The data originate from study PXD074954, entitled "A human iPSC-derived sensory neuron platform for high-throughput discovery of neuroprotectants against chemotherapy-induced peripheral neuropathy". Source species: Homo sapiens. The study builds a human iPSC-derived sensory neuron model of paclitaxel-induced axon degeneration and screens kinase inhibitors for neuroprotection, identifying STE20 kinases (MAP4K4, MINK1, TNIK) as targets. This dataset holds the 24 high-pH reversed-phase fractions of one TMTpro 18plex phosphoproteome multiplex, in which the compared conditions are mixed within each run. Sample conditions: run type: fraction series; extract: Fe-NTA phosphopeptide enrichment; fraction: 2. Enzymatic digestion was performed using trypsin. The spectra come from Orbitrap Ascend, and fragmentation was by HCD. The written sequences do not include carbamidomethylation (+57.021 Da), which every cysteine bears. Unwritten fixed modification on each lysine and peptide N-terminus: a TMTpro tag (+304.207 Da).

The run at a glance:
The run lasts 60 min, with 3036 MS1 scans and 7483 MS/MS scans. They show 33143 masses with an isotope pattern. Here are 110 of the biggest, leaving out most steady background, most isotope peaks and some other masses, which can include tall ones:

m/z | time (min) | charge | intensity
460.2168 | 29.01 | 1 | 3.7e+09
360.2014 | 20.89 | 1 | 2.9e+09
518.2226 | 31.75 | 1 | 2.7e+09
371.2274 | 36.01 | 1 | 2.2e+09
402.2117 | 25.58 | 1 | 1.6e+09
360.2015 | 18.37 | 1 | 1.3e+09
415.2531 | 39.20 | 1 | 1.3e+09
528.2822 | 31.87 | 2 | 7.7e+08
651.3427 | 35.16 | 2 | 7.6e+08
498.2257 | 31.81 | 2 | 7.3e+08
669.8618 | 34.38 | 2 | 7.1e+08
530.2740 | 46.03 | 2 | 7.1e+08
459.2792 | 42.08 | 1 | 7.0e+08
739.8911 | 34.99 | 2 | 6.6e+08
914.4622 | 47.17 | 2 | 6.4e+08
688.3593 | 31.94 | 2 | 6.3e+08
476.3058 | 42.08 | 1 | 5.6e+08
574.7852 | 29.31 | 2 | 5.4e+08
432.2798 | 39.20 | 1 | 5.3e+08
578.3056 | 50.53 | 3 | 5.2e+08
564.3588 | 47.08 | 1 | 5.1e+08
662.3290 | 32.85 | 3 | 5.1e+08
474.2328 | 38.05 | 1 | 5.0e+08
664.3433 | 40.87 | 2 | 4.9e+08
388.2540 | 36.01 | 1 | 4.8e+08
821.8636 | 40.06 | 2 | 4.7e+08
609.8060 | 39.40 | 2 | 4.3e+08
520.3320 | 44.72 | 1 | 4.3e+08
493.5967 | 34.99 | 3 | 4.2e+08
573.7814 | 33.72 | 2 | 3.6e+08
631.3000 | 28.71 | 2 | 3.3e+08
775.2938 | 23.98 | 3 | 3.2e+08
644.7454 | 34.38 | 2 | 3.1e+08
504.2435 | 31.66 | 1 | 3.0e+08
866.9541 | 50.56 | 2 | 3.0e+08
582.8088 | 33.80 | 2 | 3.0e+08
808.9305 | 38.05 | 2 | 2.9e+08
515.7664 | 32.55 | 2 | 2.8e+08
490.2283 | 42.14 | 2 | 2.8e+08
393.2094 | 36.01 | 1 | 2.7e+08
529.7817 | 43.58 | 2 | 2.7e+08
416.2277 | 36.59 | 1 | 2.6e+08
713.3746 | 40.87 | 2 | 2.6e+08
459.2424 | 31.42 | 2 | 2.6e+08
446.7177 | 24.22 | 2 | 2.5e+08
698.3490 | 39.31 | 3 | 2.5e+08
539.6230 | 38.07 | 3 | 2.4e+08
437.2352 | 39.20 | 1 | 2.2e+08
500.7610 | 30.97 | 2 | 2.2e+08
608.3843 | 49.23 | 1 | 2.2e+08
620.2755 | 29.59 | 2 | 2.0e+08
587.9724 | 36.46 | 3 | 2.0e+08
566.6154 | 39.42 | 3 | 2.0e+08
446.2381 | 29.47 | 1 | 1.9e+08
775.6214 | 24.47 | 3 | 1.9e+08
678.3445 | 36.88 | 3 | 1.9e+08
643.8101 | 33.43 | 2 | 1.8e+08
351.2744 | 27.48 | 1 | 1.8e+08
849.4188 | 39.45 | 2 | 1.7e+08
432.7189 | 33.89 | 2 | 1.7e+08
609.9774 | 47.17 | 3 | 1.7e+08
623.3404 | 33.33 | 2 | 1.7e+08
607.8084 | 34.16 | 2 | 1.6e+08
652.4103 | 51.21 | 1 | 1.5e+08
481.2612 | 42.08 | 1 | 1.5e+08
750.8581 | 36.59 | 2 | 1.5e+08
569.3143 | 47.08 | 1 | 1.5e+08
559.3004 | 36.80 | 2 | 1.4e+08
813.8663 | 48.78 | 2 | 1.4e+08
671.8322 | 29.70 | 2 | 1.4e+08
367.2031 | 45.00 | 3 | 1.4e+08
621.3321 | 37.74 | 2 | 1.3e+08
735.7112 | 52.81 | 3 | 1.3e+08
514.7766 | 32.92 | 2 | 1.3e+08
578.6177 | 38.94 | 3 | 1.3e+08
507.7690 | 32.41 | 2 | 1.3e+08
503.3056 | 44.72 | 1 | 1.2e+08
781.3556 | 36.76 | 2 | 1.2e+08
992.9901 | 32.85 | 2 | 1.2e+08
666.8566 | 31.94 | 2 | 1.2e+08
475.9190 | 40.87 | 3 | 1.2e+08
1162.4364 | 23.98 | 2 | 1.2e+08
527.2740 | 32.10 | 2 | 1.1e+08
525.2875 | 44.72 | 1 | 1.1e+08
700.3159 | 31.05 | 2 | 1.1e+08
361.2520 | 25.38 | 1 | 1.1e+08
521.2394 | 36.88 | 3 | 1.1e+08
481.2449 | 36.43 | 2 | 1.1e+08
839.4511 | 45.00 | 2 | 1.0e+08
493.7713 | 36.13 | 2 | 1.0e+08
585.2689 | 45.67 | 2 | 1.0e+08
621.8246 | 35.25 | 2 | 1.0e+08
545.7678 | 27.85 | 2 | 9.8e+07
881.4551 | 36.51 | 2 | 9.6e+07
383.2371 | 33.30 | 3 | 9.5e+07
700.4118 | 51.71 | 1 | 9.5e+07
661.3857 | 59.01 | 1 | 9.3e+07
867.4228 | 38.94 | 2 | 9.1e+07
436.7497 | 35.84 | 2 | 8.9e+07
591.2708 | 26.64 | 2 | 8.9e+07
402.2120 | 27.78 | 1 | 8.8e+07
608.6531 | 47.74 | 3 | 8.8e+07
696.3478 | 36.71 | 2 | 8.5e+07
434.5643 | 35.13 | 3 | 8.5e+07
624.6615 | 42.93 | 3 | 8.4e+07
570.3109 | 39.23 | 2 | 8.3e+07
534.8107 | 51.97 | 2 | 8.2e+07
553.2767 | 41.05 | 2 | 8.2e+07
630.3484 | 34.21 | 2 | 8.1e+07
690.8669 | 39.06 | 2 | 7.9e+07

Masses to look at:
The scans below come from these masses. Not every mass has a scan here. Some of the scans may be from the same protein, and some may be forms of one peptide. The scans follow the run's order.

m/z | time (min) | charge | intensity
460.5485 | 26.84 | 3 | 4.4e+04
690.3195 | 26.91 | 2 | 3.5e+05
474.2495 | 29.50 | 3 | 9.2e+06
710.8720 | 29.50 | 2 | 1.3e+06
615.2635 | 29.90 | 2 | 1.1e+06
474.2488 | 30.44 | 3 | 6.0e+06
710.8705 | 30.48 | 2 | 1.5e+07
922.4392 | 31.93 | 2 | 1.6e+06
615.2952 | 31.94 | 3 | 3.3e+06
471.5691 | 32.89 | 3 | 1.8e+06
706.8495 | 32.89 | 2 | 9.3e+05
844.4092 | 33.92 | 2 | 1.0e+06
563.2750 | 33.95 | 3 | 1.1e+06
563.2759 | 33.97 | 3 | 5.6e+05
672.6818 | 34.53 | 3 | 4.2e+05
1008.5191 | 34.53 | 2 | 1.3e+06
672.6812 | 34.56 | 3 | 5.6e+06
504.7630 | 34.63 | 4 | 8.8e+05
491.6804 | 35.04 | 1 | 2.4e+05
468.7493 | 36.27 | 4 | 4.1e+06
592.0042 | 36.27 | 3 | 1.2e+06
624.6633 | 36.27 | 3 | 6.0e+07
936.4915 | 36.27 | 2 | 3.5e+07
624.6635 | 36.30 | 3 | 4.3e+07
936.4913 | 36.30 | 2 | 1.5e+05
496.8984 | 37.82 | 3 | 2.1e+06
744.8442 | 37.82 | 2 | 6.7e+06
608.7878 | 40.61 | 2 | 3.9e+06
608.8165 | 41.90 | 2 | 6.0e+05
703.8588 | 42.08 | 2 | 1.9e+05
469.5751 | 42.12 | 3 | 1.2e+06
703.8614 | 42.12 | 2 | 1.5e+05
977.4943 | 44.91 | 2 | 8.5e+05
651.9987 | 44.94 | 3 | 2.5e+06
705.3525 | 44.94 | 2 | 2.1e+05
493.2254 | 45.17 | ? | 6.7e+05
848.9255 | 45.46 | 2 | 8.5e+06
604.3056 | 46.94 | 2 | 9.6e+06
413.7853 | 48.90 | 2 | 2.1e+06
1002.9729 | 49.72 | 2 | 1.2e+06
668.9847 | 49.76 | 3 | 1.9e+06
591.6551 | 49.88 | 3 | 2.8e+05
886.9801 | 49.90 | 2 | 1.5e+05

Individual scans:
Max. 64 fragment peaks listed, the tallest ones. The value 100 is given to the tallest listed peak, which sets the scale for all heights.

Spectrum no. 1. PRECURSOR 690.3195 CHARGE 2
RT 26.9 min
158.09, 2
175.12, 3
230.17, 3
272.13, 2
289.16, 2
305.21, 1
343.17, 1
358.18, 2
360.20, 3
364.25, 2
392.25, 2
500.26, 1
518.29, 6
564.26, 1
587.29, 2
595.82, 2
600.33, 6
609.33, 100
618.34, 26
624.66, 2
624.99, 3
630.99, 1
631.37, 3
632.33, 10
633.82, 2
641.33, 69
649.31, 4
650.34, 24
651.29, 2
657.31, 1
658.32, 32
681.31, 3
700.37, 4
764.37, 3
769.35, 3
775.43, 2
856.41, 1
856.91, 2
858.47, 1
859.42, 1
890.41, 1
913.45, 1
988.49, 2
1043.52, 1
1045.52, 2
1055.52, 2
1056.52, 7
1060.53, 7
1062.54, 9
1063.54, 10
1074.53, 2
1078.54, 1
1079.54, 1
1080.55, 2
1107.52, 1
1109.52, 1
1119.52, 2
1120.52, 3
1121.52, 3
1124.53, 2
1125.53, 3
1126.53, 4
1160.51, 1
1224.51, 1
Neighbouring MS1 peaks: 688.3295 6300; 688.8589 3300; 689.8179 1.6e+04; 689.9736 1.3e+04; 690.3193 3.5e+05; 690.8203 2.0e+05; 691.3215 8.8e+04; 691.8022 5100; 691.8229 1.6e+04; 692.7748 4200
ID: SGS(ph)ISGM(ox)AGGR (98%)
Explained peaks: 158.09 (y1-17), 175.12 (y1), 272.13 (y3-17), 289.16 (y3), 305.21 (cleaved tag), 343.17 (y4-17), 360.20 (y4), 364.25 (a1), 392.25 (b1), 500.26 (y6-64), 518.29 (b3-98), 564.26 (y6), 587.29 (y7-64), 631.37 (b4-98), 641.33 (prec-98^2), 651.29 (y7), 658.32 (prec-64^2), 681.31 (prec-18^2), 700.37 (y8-64), 764.37 (y8), 775.43 (b6-98), 890.41 (y10-98)

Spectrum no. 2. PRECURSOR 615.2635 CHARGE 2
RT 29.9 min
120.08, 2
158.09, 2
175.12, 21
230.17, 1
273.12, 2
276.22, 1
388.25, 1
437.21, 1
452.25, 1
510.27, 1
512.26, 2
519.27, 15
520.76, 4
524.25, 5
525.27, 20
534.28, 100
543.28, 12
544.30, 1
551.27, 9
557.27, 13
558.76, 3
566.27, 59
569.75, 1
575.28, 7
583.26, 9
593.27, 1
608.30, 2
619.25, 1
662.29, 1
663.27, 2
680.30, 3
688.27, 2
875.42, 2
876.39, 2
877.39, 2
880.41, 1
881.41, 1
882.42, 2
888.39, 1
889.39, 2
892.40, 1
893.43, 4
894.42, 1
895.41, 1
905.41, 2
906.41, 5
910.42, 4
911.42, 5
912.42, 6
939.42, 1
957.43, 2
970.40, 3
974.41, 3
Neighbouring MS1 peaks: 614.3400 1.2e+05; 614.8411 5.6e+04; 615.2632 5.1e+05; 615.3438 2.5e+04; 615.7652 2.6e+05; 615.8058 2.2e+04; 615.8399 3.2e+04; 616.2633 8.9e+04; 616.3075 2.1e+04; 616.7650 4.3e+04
ID: M(ox)S(ph)SSFDR (65%); M(ox)SS(ph)SFDR (35%)
Explained peaks (first sequence): 120.08 (Imm-F), 158.09 (y1-17), 175.12 (y1), 273.12 (y2-17), 437.21 (y3), 452.25 (b1), 524.25 (y4), 566.27 (prec-98^2), 583.26 (prec-64^2), 593.27 (y5-18), 608.30 (b3-98), 619.25 (b2), 680.30 (y6-98), 688.27 (b3-18), 957.43 (b6-98)

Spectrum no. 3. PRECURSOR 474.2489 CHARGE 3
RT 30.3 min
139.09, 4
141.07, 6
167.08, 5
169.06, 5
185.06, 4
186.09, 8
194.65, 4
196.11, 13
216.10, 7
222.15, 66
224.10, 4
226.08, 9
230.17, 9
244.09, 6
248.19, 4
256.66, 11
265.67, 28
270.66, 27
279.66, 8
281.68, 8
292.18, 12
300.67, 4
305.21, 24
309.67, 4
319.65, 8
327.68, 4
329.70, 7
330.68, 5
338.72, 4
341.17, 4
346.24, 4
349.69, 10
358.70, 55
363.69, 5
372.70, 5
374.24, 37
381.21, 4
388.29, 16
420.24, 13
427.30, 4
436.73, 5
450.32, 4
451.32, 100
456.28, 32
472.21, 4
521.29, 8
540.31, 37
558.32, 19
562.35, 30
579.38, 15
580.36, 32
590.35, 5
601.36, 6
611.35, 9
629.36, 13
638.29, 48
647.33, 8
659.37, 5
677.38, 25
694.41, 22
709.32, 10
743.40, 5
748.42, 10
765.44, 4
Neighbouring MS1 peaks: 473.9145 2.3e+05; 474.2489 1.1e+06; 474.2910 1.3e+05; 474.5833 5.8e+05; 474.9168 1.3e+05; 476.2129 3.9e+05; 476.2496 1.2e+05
ID: S(ph)PSANEK (99%)
Explained peaks: 281.68 (y2-18^2), 305.21 (cleaved tag), 451.32 (y1), 472.21 (b1), 558.32 (b3-98), 562.35 (y2-18), 580.36 (y2), 629.36 (b4-98), 638.29 (b3-18), 677.38 (y3-17), 694.41 (y3), 709.32 (b4-18), 743.40 (b5-98), 748.42 (y4-17), 765.44 (y4)

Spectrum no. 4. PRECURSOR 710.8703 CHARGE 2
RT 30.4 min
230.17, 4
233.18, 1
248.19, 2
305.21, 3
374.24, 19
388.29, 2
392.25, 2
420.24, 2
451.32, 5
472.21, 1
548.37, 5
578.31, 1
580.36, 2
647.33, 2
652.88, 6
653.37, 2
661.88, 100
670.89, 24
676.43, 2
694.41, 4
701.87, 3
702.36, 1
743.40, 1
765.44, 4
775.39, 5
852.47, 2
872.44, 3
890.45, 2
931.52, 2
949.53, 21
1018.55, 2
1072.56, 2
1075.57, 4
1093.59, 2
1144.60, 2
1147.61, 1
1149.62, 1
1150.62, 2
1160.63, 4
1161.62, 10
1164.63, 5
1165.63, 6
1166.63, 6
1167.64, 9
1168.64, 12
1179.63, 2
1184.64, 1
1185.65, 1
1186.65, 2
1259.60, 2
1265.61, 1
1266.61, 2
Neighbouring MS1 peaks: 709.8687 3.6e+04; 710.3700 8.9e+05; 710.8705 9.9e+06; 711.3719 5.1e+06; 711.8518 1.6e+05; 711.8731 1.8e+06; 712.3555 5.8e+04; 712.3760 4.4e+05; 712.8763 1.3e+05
The same neutral mass as scan 3, at another charge and at about the same time. Recurring here: scan 3's b1, y1, y2, y3 and y4.
ID: S(ph)PSANEK (99%)
Explained peaks: 305.21 (cleaved tag), 451.32 (y1), 472.21 (b1), 580.36 (y2), 661.88 (prec-98^2), 694.41 (y3), 701.87 (prec-18^2), 702.36 (prec-17^2), 743.40 (b5-98), 765.44 (y4), 852.47 (y5), 872.44 (b6-98), 931.52 (y6-18), 949.53 (y6)

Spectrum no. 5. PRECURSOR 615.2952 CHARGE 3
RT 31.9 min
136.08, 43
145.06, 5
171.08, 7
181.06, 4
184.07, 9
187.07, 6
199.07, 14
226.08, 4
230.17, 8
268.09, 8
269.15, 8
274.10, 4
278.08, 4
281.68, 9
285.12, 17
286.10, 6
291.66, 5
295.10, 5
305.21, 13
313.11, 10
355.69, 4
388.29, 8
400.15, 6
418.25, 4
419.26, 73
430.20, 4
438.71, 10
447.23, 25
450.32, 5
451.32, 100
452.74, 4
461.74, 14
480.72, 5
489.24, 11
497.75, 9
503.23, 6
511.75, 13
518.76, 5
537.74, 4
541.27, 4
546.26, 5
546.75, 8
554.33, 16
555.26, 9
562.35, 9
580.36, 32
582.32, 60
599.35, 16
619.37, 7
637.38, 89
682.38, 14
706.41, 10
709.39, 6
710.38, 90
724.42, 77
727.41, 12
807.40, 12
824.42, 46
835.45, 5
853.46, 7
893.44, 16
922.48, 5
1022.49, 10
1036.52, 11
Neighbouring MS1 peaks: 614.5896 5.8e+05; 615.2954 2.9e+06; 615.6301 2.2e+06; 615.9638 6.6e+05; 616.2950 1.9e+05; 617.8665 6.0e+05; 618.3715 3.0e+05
ID: NYQNS(ph)ESGEK (99%)
Explained peaks: 136.08 (Imm-Y), 145.06 (SG internal), 187.07 (GE internal), 274.10 (ESG internal), 281.68 (y2-18^2), 305.21 (cleaved tag), 419.26 (b1), 451.32 (y1), 461.74 (y6-98^2), 518.76 (y7-98^2), 554.33 (a2), 562.35 (y2-18), 580.36 (y2), 582.32 (b2), 619.37 (y3-18), 637.38 (y3), 682.38 (a3), 706.41 (y4-18), 710.38 (b3), 724.42 (y4), 807.40 (b4-17), 824.42 (b4), 835.45 (y5-18), 853.46 (y5), 893.44 (b5-98), 922.48 (y6-98), 1022.49 (b6-98), 1036.52 (y7-98)

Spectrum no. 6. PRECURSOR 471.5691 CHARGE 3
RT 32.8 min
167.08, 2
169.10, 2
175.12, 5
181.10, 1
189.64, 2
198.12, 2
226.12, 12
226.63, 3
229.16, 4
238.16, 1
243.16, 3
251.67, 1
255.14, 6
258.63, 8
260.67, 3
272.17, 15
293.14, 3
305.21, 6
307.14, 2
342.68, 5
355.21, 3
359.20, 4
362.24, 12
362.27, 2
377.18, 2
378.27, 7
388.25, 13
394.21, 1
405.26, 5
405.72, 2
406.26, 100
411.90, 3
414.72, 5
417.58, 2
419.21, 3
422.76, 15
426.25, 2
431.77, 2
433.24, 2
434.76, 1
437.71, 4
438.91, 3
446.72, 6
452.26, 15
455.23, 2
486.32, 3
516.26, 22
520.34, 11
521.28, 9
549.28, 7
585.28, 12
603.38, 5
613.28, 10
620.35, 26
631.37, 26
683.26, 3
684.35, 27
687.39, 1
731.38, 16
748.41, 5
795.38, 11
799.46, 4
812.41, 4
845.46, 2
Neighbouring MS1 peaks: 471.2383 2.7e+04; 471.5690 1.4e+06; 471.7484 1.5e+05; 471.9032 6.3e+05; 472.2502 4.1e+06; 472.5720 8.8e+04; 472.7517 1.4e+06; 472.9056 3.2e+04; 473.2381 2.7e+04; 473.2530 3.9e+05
ID: TPQVS(ph)PM(ox)PR (99%)
Explained peaks: 175.12 (y1), 198.12 (PQ-28 internal), 226.12 (PQ internal), 226.63 (y4-64^2), 255.14 (y2-17), 258.63 (y4^2), 272.17 (y2), 293.14 (y5-98^2), 305.21 (cleaved tag), 342.68 (y6-98^2), 355.21 (y3-64), 378.27 (a1), 406.26 (b1), 419.21 (y3), 438.91 (prec-98^3), 452.26 (y4-64), 455.23 (y8-98^2), 516.26 (y4), 585.28 (y5-98), 603.38 (a3), 631.37 (b3), 683.26 (y5), 684.35 (y6-98), 799.46 (b5-98), 812.41 (y7-98)

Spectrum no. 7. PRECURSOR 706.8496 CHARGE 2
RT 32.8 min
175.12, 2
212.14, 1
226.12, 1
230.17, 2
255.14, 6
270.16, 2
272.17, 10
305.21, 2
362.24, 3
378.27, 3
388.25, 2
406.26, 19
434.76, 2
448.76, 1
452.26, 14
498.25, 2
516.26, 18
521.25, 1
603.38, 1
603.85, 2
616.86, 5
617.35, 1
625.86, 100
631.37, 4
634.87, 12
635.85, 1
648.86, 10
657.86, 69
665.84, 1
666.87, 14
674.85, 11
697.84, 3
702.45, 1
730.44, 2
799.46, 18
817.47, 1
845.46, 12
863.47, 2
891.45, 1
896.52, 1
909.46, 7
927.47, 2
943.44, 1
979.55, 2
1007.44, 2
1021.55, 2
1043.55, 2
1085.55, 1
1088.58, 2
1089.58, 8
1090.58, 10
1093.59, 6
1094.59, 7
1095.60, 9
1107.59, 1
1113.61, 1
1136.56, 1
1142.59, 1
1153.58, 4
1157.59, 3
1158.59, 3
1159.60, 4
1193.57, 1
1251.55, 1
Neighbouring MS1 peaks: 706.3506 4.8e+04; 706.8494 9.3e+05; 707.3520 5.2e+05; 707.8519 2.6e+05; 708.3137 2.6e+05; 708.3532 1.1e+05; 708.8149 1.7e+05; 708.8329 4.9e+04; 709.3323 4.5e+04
Same neutral mass as scan 6, in a different charge state and at about the same time. Shared peaks include scan 6's b1, b3, y1, y2 and y4.
ID: TPQVS(ph)PM(ox)PR (99%)
Explained peaks: 175.12 (y1), 255.14 (y2-17), 272.17 (y2), 305.21 (cleaved tag), 378.27 (a1), 406.26 (b1), 452.26 (y4-64), 498.25 (y4-18), 516.26 (y4), 603.38 (a3), 631.37 (b3), 657.86 (prec-98^2), 674.85 (prec-64^2), 697.84 (prec-18^2), 702.45 (a4), 730.44 (b4), 799.46 (b5-98), 896.52 (b6-98), 909.46 (y8-98), 943.44 (y8-64), 1007.44 (y8), 1043.55 (b7-98)

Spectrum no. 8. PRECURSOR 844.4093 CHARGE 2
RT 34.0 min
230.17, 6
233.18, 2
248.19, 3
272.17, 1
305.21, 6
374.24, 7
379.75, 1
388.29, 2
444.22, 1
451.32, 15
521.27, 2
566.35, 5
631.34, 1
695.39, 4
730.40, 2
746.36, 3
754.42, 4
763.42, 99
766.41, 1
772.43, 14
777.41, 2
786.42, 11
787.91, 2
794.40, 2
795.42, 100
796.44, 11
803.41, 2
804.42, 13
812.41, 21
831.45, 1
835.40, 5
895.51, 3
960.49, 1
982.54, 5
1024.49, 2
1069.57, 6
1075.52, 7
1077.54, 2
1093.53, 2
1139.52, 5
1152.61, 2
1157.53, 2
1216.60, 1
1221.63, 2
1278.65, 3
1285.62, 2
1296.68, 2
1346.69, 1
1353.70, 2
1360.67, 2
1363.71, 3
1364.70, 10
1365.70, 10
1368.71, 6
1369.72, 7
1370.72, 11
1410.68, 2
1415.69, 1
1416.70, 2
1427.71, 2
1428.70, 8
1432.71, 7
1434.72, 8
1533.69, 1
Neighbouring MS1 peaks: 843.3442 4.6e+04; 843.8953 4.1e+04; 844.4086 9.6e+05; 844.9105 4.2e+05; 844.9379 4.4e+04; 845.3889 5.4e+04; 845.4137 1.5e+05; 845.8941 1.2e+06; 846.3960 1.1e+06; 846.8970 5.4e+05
ID: S(ph)M(ox)SSVTEDK (99%)
Explained peaks: 305.21 (cleaved tag), 444.22 (a1), 451.32 (y1), 521.27 (b2-98), 566.35 (y2), 695.39 (y3), 794.40 (b5-98), 795.42 (prec-98^2), 796.44 (y4), 812.41 (prec-64^2), 835.40 (prec-18^2), 895.51 (y5), 982.54 (y6), 1024.49 (b7-98), 1069.57 (y7), 1139.52 (b8-98), 1152.61 (y8-64), 1216.60 (y8)

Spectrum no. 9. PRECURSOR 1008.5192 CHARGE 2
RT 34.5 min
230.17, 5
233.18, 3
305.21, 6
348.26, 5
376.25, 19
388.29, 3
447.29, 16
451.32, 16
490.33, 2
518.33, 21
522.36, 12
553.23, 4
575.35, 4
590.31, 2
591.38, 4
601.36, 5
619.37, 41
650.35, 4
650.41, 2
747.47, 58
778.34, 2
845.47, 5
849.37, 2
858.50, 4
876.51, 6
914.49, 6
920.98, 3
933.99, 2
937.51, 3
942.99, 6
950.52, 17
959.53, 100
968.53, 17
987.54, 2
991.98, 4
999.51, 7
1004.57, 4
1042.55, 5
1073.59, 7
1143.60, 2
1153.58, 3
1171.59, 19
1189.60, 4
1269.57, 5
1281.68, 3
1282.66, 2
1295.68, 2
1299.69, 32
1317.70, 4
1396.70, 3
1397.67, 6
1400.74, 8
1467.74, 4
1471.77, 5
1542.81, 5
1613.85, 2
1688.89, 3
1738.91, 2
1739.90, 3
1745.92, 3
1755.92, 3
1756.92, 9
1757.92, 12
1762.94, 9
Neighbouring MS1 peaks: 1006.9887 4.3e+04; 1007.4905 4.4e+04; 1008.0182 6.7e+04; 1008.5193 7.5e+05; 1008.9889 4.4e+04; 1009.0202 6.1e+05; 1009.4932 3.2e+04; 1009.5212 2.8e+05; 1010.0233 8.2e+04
ID: AAATPES(ph)QEPQAK (99%)
Explained peaks: 305.21 (cleaved tag), 348.26 (a1), 376.25 (b1), 447.29 (b2), 451.32 (y1), 490.33 (a3), 518.33 (b3), 522.36 (y2), 591.38 (a4), 601.36 (b4-18), 619.37 (b4), 650.35 (y9-98^2), 650.41 (y3), 747.47 (y4), 845.47 (b6), 858.50 (y5-18), 876.51 (y5), 914.49 (b7-98), 959.53 (prec-98^2), 987.54 (y6-17), 999.51 (prec-18^2), 1004.57 (y6), 1042.55 (b8-98), 1073.59 (y7-98), 1269.57 (b9), 1299.69 (y9-98), 1396.70 (b11-98), 1397.67 (y9), 1400.74 (y10-98), 1467.74 (b12-98), 1471.77 (y11-98), 1542.81 (y12-98)

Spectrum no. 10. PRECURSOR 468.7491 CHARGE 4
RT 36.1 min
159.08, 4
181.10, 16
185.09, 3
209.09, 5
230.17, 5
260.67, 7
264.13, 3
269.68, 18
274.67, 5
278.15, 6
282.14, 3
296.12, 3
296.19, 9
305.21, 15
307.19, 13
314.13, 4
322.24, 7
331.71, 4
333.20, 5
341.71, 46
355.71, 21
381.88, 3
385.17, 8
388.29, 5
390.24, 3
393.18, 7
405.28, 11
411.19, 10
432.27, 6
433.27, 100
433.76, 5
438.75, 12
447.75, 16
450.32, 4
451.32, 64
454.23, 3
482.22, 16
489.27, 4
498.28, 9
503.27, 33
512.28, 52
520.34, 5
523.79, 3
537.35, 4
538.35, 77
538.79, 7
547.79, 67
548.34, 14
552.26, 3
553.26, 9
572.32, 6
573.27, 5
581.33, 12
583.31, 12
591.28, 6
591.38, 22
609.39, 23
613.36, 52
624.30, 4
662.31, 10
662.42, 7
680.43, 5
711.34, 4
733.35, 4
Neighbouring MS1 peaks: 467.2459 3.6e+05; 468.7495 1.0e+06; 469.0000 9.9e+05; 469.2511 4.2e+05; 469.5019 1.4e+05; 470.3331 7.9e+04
ID: QPT(ph)PPSEAAASK (99%)
Explained peaks: 159.08 (AS internal), 185.09 (PS internal), 260.67 (y2-18^2), 264.13 (PPS-18 internal), 269.68 (y2^2), 282.14 (PPS internal), 296.12 (PSE-18 internal), 296.19 (y3-18^2), 305.21 (cleaved tag), 314.13 (PSE internal), 331.71 (y4-18^2), 385.17 (PSEA internal), 405.28 (a1), 411.19 (PPSE internal), 433.27 (b1), 451.32 (y1), 482.22 (PPSEA internal), 520.34 (y2-18), 523.79 (y8-18^2), 538.35 (y2), 553.26 (PPSEAA internal), 572.32 (y9-18^2), 581.33 (y9^2), 591.38 (y3-18), 609.39 (y3), 613.36 (b3-98), 662.42 (y4-18), 680.43 (y4), 711.34 (b3)

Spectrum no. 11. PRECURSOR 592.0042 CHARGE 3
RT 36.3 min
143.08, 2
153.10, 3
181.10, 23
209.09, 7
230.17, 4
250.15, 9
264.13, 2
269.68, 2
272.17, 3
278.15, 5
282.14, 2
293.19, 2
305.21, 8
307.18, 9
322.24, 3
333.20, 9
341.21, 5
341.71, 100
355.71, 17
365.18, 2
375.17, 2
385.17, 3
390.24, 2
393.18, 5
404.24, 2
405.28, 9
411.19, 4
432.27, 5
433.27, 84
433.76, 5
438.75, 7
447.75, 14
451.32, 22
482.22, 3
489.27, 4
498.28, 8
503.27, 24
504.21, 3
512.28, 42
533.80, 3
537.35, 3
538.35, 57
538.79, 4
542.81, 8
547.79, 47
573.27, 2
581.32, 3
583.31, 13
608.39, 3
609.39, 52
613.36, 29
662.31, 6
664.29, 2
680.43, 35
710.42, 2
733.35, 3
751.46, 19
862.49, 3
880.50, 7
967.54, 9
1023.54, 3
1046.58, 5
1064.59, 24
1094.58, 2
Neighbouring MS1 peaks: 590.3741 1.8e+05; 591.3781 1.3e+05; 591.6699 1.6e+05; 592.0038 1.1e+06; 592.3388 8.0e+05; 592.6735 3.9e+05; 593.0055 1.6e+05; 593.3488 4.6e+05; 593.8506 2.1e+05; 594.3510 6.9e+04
Relative to scan 10, the neutral mass is about 97.98 Da lighter. Recurring here: scan 10's b1, y1, y2, y2^2, y3, y4 and y9^2. Moved by the same mass: scan 10's b3 to 613.36.
ID: QPT(-h2o)PPSEAAASK (90%)
Explained peaks: 143.08 (AA internal), 153.10 (PT(-h2o)-28 internal), 181.10 (PT(-h2o) internal), 264.13 (PPS-18 internal), 269.68 (y2^2), 278.15 (PT(-h2o)P internal), 282.14 (PPS internal), 305.21 (cleaved tag), 365.18 (T(-h2o)PPS internal), 385.17 (PSEA internal), 405.28 (a1), 411.19 (PPSE internal), 433.27 (b1), 451.32 (y1), 482.22 (PPSEA internal), 538.35 (y2), 581.32 (y9^2), 609.39 (y3), 613.36 (b3), 680.43 (y4), 710.42 (b4), 751.46 (y5), 862.49 (y6-18), 880.50 (y6), 967.54 (y7), 1023.54 (b7), 1046.58 (y8-18), 1064.59 (y8), 1094.58 (b8)

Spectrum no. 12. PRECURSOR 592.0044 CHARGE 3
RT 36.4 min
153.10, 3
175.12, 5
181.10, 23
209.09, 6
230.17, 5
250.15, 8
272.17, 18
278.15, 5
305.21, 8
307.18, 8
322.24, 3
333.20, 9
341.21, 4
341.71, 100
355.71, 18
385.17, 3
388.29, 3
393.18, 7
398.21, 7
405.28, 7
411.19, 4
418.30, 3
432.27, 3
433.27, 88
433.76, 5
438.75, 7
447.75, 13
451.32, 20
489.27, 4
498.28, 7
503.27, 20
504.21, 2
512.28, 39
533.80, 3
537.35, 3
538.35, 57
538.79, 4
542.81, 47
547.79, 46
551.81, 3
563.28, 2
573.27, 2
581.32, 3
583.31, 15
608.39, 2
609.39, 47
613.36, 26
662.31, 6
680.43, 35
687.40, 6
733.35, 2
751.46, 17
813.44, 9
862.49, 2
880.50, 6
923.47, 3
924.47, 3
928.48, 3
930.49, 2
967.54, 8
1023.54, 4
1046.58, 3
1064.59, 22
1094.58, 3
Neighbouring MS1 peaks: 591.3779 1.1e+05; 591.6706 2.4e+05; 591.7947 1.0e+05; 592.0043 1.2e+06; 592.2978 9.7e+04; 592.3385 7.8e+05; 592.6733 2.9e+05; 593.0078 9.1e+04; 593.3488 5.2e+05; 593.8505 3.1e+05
The same precursor as scan 11 and at about the same time. Shared peaks include that scan's y2, y3, y4, y5, y6, y7, y8 and y9^2.
ID: QPT(-h2o)PPSEAAASK (90%)
Explained peaks: 153.10 (PT(-h2o)-28 internal), 181.10 (PT(-h2o) internal), 278.15 (PT(-h2o)P internal), 305.21 (cleaved tag), 385.17 (PSEA internal), 405.28 (a1), 411.19 (PPSE internal), 433.27 (b1), 451.32 (y1), 538.35 (y2), 581.32 (y9^2), 609.39 (y3), 613.36 (b3), 680.43 (y4), 751.46 (y5), 862.49 (y6-18), 880.50 (y6), 967.54 (y7), 1023.54 (b7), 1046.58 (y8-18), 1064.59 (y8), 1094.58 (b8)

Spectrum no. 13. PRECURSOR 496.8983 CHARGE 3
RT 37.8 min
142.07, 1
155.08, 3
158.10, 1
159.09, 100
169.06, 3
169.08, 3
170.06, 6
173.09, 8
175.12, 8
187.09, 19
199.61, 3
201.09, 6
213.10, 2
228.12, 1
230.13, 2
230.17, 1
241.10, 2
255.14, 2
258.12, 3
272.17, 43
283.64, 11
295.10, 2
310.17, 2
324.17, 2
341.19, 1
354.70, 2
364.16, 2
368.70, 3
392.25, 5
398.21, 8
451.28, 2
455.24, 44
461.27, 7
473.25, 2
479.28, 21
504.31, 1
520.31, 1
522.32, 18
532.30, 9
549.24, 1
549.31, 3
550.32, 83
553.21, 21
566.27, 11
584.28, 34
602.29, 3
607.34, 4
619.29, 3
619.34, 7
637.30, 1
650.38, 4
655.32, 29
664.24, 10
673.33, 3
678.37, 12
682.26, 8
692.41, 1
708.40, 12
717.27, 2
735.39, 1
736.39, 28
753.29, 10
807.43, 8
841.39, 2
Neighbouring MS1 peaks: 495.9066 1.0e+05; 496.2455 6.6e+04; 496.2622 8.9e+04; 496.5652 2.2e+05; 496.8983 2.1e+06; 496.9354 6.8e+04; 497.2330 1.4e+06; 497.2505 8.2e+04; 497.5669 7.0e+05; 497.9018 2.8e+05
ID: SSAWAEGGS(ph)PR (99%)
Explained peaks: 159.09 (Imm-W), 173.09 (AE-28 internal), 175.12 (y1), 199.61 (y4-98^2), 201.09 (AE internal), 228.12 (y5-98^2), 230.13 (AW-28 internal), 255.14 (y2-17), 258.12 (AW internal), 272.17 (y2), 341.19 (y3-98), 392.25 (b1), 398.21 (y4-98), 451.28 (a2), 455.24 (y5-98), 461.27 (b2-18), 479.28 (b2), 522.32 (a3), 532.30 (b3-18), 550.32 (b3), 553.21 (y5), 584.28 (y6-98), 655.32 (y7-98), 664.24 (y6-18), 682.26 (y6), 708.40 (a4), 736.39 (b4), 753.29 (y7), 807.43 (b5), 841.39 (y8-98)

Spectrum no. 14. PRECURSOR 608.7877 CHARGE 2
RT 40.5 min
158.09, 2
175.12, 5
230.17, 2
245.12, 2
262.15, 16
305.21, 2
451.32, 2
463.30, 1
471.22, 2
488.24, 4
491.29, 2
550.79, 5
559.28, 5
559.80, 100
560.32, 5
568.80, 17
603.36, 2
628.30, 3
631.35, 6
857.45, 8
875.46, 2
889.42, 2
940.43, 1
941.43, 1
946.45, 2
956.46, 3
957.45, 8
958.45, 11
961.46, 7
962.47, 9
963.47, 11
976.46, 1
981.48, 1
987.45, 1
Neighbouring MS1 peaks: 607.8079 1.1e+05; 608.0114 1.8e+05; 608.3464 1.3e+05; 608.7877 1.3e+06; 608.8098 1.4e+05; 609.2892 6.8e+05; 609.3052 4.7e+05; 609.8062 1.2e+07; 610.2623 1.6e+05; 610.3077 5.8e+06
ID: WS(ph)APESR (99%)
Explained peaks: 158.09 (y1-17), 175.12 (y1), 245.12 (y2-17), 262.15 (y2), 305.21 (cleaved tag), 463.30 (a1), 471.22 (y4-17), 488.24 (y4), 491.29 (b1), 559.28 (y5), 559.80 (prec-98^2), 560.32 (b2-98), 628.30 (y6-98), 631.35 (b3-98), 857.45 (b5-98)

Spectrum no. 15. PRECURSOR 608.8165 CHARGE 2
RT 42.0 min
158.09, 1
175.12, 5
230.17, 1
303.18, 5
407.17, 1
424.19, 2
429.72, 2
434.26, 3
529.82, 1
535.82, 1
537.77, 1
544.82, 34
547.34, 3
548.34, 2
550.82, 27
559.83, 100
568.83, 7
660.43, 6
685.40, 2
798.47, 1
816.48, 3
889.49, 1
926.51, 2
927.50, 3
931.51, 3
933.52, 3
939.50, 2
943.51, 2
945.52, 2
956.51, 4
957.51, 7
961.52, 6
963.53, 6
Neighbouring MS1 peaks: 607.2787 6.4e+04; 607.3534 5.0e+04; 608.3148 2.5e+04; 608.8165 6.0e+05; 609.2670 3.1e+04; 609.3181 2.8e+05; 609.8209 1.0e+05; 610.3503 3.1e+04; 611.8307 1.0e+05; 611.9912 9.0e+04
ID: ELLSS(ph)QR (60%); ELLS(ph)SQR (40%)
Explained peaks (first sequence): 158.09 (y1-17), 175.12 (y1), 303.18 (y2), 434.26 (b1), 547.34 (b2), 559.83 (prec-98^2), 660.43 (b3), 685.40 (y6-98), 816.48 (b5-98)

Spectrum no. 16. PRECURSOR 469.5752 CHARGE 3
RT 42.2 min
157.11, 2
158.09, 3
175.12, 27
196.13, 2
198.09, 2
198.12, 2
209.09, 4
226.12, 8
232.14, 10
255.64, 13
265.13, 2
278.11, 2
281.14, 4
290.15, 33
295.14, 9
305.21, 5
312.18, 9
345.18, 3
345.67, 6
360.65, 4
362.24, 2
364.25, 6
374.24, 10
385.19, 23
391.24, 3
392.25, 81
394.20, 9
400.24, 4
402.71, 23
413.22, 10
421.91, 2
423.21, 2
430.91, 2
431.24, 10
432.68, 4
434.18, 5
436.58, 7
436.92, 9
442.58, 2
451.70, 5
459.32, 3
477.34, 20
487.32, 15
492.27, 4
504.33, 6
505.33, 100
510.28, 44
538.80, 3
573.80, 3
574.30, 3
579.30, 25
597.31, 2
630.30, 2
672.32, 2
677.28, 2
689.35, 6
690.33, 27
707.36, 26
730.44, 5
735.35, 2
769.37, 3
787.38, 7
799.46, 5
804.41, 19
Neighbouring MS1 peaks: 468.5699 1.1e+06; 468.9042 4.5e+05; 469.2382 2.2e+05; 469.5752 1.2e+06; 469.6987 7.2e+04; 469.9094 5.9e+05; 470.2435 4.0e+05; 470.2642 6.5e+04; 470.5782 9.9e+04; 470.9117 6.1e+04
ID: SLPQS(ph)PTHR (99%)
Explained peaks: 157.11 (y1-18), 158.09 (y1-17), 175.12 (y1), 198.12 (PQ-28 internal), 226.12 (PQ internal), 255.64 (y4^2), 290.15 (y5-98^2), 305.21 (cleaved tag), 312.18 (y2), 364.25 (a1), 392.25 (b1), 402.71 (y7-98^2), 413.22 (y3), 436.92 (prec-98^3), 451.70 (y7^2), 477.34 (a2), 487.32 (b2-18), 492.27 (y4-18), 505.33 (b2), 510.28 (y4), 579.30 (y5-98), 677.28 (y5), 707.36 (y6-98), 730.44 (b4), 799.46 (b5-98), 804.41 (y7-98)

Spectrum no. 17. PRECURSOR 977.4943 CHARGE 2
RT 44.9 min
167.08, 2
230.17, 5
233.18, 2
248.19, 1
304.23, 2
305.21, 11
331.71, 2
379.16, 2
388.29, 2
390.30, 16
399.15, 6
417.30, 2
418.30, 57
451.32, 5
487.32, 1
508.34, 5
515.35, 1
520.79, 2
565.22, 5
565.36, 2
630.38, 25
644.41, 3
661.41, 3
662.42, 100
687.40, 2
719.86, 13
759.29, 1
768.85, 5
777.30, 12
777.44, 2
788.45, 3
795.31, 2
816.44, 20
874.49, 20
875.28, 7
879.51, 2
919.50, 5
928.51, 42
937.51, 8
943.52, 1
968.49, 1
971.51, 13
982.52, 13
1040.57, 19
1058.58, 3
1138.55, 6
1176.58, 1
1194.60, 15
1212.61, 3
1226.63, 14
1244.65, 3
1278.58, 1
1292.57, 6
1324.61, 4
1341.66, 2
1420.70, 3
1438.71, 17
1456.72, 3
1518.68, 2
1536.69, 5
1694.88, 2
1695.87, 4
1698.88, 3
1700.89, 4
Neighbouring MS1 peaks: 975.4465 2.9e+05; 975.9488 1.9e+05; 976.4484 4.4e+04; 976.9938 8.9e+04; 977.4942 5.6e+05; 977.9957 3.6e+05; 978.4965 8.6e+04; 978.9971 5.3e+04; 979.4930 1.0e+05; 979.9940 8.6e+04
ID: LPN(deam)GEPS(ph)PDPGGK (90%)
Explained peaks: 305.21 (cleaved tag), 390.30 (a1), 399.15 (PN(deam)GE internal), 418.30 (b1), 451.32 (y1), 508.34 (y2), 515.35 (b2), 520.79 (y8-98^2), 565.36 (y3), 630.38 (b3), 644.41 (y4-18), 662.42 (y4), 687.40 (b4), 719.86 (y12-98^2), 768.85 (y12^2), 777.44 (y5), 788.45 (a5), 816.44 (b5), 874.49 (y6), 928.51 (prec-98^2), 943.52 (y7-98), 968.49 (prec-18^2), 982.52 (b7-98), 1040.57 (y8-98), 1138.55 (y8), 1194.60 (b9-98), 1226.63 (y10-98), 1292.57 (b9), 1324.61 (y10), 1341.66 (y11-98), 1438.71 (y12-98), 1518.68 (y12-18), 1536.69 (y12)

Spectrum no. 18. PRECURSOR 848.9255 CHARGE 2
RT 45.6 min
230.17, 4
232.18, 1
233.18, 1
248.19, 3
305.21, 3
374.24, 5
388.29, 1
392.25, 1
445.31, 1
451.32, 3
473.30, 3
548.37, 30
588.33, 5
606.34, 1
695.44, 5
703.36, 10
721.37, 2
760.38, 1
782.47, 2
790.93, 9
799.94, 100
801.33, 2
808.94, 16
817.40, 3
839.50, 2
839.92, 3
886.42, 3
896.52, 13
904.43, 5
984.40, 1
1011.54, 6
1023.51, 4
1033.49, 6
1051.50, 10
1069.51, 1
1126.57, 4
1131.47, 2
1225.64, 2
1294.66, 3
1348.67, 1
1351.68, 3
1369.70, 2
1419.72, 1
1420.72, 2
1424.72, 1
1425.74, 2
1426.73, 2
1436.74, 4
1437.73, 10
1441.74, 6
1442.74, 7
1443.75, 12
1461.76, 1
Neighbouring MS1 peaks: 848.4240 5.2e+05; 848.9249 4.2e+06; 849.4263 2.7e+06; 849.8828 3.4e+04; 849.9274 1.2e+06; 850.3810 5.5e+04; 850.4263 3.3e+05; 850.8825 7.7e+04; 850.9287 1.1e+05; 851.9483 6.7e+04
ID: S(ph)VDDGGSFPK (99%)
Explained peaks: 305.21 (cleaved tag), 451.32 (y1), 473.30 (b2-98), 548.37 (y2), 588.33 (b3-98), 695.44 (y3), 703.36 (b4-98), 760.38 (b5-98), 782.47 (y4), 799.94 (prec-98^2), 801.33 (b4), 817.40 (b6-98), 839.50 (y5), 839.92 (prec-18^2), 896.52 (y6), 904.43 (b7-98), 984.40 (b7-18), 1011.54 (y7), 1051.50 (b8-98), 1126.57 (y8), 1131.47 (b8-18), 1225.64 (y9)

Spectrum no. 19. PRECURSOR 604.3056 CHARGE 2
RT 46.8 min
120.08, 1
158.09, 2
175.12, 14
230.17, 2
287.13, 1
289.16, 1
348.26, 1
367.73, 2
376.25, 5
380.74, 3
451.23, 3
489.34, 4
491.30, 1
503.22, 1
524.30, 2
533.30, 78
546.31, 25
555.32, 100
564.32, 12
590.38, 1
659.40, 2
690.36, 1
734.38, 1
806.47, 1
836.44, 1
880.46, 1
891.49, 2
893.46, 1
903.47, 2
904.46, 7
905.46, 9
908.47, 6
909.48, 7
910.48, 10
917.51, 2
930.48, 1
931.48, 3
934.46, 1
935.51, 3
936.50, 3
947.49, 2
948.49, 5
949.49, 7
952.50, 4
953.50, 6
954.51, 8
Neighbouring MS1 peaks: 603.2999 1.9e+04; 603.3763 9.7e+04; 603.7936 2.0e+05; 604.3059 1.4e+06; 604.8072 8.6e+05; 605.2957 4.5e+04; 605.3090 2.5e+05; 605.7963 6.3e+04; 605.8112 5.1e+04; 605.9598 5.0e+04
ID: ALTS(ph)FER (98%)
Explained peaks: 120.08 (Imm-F), 158.09 (y1-17), 175.12 (y1), 287.13 (y2-17), 348.26 (a1), 376.25 (b1), 451.23 (y3), 489.34 (b2), 555.32 (prec-98^2), 590.38 (b3), 659.40 (b4-98), 734.38 (y6-98), 806.47 (b5-98), 935.51 (b6-98)

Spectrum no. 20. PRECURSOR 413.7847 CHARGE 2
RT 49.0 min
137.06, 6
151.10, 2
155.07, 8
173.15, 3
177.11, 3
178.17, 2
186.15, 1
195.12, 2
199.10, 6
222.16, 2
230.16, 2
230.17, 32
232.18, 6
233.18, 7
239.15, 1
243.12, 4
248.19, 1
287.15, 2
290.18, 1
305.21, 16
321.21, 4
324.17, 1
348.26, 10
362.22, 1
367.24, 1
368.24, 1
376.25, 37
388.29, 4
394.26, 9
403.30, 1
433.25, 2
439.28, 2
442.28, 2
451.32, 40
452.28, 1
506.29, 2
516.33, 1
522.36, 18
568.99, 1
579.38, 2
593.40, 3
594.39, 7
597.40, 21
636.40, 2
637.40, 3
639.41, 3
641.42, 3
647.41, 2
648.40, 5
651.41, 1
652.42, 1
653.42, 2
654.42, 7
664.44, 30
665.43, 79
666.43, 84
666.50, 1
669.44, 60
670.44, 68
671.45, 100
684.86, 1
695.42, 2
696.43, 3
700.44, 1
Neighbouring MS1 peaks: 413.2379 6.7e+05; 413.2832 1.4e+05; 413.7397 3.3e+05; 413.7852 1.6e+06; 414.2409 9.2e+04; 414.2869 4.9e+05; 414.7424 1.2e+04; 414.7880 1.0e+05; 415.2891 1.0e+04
ID: not identified

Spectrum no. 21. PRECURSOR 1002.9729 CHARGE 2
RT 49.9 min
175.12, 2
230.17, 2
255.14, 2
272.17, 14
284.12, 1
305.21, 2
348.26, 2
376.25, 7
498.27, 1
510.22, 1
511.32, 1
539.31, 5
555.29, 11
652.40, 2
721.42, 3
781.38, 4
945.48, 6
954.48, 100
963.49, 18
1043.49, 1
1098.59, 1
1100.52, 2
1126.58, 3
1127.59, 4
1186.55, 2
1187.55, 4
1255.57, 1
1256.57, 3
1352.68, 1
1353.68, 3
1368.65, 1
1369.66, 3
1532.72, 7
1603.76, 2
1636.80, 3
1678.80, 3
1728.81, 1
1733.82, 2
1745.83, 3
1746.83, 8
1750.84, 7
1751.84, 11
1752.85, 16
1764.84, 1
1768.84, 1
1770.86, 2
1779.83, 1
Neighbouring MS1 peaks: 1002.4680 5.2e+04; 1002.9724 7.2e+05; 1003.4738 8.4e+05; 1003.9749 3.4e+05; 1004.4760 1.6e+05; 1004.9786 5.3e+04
ID: AYLS(ph)SGGGFPEGPEPR (98%)
Explained peaks: 175.12 (y1), 255.14 (y2-17), 272.17 (y2), 284.12 (PEG internal), 305.21 (cleaved tag), 348.26 (a1), 376.25 (b1), 498.27 (y4), 510.22 (PEGPE internal), 511.32 (a2), 539.31 (b2), 555.29 (y5), 652.40 (b3), 721.42 (b4-98), 781.38 (y7), 1126.58 (b9-98), 1127.59 (b9-98 iso1), 1186.55 (y12), 1255.57 (y13-98), 1352.68 (b11-98), 1368.65 (y14-98)

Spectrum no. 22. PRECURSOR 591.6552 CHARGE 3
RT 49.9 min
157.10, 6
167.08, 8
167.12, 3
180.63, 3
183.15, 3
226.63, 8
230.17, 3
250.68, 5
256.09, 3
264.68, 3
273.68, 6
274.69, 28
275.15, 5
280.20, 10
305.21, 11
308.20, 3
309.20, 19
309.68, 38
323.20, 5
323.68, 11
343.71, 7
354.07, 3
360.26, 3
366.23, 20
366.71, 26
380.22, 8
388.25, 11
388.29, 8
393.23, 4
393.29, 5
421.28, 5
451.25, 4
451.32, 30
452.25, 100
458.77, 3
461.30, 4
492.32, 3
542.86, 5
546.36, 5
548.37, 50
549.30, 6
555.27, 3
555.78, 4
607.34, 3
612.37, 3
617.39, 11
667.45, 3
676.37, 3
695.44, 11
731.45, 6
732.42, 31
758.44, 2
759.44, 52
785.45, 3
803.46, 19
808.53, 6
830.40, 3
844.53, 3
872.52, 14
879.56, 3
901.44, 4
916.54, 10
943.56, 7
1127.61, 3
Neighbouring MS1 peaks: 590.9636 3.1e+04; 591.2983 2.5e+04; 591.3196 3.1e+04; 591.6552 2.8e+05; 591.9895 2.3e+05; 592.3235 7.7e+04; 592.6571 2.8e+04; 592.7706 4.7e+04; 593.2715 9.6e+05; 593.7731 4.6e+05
ID: M(ox)PPLIADS(ph)PK (99%)
Explained peaks: 274.69 (y2^2), 305.21 (cleaved tag), 308.20 (PPL internal), 309.20 (y3-98^2), 354.07 (ADS(ph) internal), 366.71 (y4-98^2), 421.28 (PPLI internal), 451.32 (y1), 452.25 (b1), 458.77 (y6-98^2), 492.32 (PPLIA internal), 548.37 (y2), 549.30 (b2), 607.34 (PPLIAD internal), 612.37 (y9-98^2), 617.39 (y3-98), 695.44 (b4-64), 731.45 (a4), 732.42 (y4-98), 759.44 (b4), 803.46 (y5-98), 808.53 (b5-64), 830.40 (y4), 844.53 (a5), 872.52 (b5), 879.56 (b6-64), 901.44 (y5), 916.54 (y6-98), 943.56 (b6), 1127.61 (y7)

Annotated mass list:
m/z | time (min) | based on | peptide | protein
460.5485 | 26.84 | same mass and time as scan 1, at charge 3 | SGS(ph)ISGM(ox)AGGR | CASKIN1
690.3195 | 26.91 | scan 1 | SGS(ph)ISGM(ox)AGGR | CASKIN1
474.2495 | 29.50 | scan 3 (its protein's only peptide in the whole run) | S(ph)PSANEK | FCHSD2 (rests on one peptide)
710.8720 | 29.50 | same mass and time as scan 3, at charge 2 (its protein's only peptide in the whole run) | S(ph)PSANEK | FCHSD2 (rests on one peptide)
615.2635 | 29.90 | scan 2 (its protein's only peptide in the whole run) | M(ox)S(ph)SSFDR (site uncertain) | MYEF2 (rests on one peptide)
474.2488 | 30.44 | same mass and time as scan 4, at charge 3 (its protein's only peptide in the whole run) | S(ph)PSANEK | FCHSD2 (rests on one peptide)
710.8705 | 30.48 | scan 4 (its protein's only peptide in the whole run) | S(ph)PSANEK | FCHSD2 (rests on one peptide)
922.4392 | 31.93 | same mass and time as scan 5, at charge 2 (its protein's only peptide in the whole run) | NYQNS(ph)ESGEK | YBX1 (rests on one peptide)
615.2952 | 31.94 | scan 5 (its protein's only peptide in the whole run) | NYQNS(ph)ESGEK | YBX1 (rests on one peptide)
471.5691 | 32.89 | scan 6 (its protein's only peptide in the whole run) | TPQVS(ph)PM(ox)PR | ZNF521 (rests on one peptide)
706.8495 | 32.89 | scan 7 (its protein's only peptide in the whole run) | TPQVS(ph)PM(ox)PR | ZNF521 (rests on one peptide)
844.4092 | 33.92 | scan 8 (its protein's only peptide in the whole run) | S(ph)M(ox)SSVTEDK | KRIT1 (rests on one peptide)
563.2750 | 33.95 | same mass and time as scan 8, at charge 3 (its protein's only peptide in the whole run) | S(ph)M(ox)SSVTEDK | KRIT1 (rests on one peptide)
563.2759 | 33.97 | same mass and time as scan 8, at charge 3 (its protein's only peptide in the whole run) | S(ph)M(ox)SSVTEDK | KRIT1 (rests on one peptide)
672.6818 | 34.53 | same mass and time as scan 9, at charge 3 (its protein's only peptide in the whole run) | AAATPES(ph)QEPQAK | MARCKSL1 (rests on one peptide)
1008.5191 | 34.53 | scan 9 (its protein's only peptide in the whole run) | AAATPES(ph)QEPQAK | MARCKSL1 (rests on one peptide)
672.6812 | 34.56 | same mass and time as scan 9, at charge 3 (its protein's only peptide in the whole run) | AAATPES(ph)QEPQAK | MARCKSL1 (rests on one peptide)
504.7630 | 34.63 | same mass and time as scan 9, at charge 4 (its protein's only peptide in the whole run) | AAATPES(ph)QEPQAK | MARCKSL1 (rests on one peptide)
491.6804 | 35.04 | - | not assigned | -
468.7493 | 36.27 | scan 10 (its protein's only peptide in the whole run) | QPT(ph)PPSEAAASK | KTN1 (rests on one peptide)
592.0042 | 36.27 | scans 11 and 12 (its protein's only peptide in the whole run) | QPT(-h2o)PPSEAAASK | KTN1 (rests on one peptide)
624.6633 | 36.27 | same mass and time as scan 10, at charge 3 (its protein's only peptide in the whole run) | QPT(ph)PPSEAAASK | KTN1 (rests on one peptide)
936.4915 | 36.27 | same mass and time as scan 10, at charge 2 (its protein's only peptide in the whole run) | QPT(ph)PPSEAAASK | KTN1 (rests on one peptide)
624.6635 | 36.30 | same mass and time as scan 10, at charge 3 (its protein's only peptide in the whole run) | QPT(ph)PPSEAAASK | KTN1 (rests on one peptide)
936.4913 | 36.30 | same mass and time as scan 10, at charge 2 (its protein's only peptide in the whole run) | QPT(ph)PPSEAAASK | KTN1 (rests on one peptide)
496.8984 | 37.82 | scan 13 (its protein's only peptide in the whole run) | SSAWAEGGS(ph)PR | JMY (rests on one peptide)
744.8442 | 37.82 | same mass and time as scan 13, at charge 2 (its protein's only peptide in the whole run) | SSAWAEGGS(ph)PR | JMY (rests on one peptide)
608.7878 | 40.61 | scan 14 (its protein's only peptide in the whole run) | WS(ph)APESR | ATXN1 (rests on one peptide)
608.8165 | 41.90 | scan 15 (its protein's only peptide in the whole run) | ELLSS(ph)QR (site uncertain) | SH3PXD2B (rests on one peptide)
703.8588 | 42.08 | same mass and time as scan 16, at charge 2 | SLPQS(ph)PTHR | CASKIN1
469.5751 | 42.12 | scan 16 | SLPQS(ph)PTHR | CASKIN1
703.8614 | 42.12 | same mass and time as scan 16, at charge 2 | SLPQS(ph)PTHR | CASKIN1
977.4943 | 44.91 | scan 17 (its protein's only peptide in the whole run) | LPN(deam)GEPS(ph)PDPGGK | TSC22D4 (rests on one peptide)
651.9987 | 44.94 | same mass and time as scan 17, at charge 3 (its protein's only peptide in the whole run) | LPN(deam)GEPS(ph)PDPGGK | TSC22D4 (rests on one peptide)
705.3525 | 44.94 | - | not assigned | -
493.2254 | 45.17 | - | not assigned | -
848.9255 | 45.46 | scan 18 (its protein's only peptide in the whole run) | S(ph)VDDGGSFPK | CHRM3 (rests on one peptide)
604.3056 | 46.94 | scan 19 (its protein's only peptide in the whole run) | ALTS(ph)FER | HADHA (rests on one peptide)
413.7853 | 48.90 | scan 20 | not assigned | -
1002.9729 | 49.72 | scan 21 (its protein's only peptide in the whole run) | AYLS(ph)SGGGFPEGPEPR | ARVCF (rests on one peptide)
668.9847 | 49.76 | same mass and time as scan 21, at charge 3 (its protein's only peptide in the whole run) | AYLS(ph)SGGGFPEGPEPR | ARVCF (rests on one peptide)
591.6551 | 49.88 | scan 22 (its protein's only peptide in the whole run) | M(ox)PPLIADS(ph)PK | PRKAA2 (rests on one peptide)
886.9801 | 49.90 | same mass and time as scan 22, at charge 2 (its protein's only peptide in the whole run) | M(ox)PPLIADS(ph)PK | PRKAA2 (rests on one peptide)

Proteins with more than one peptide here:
- Scans 1 and 16: 2 peptides of Caskin-1 (CASKIN1, Q8WXD9). These scans cover residues 388-398 and 822-830 of its 1431 residues.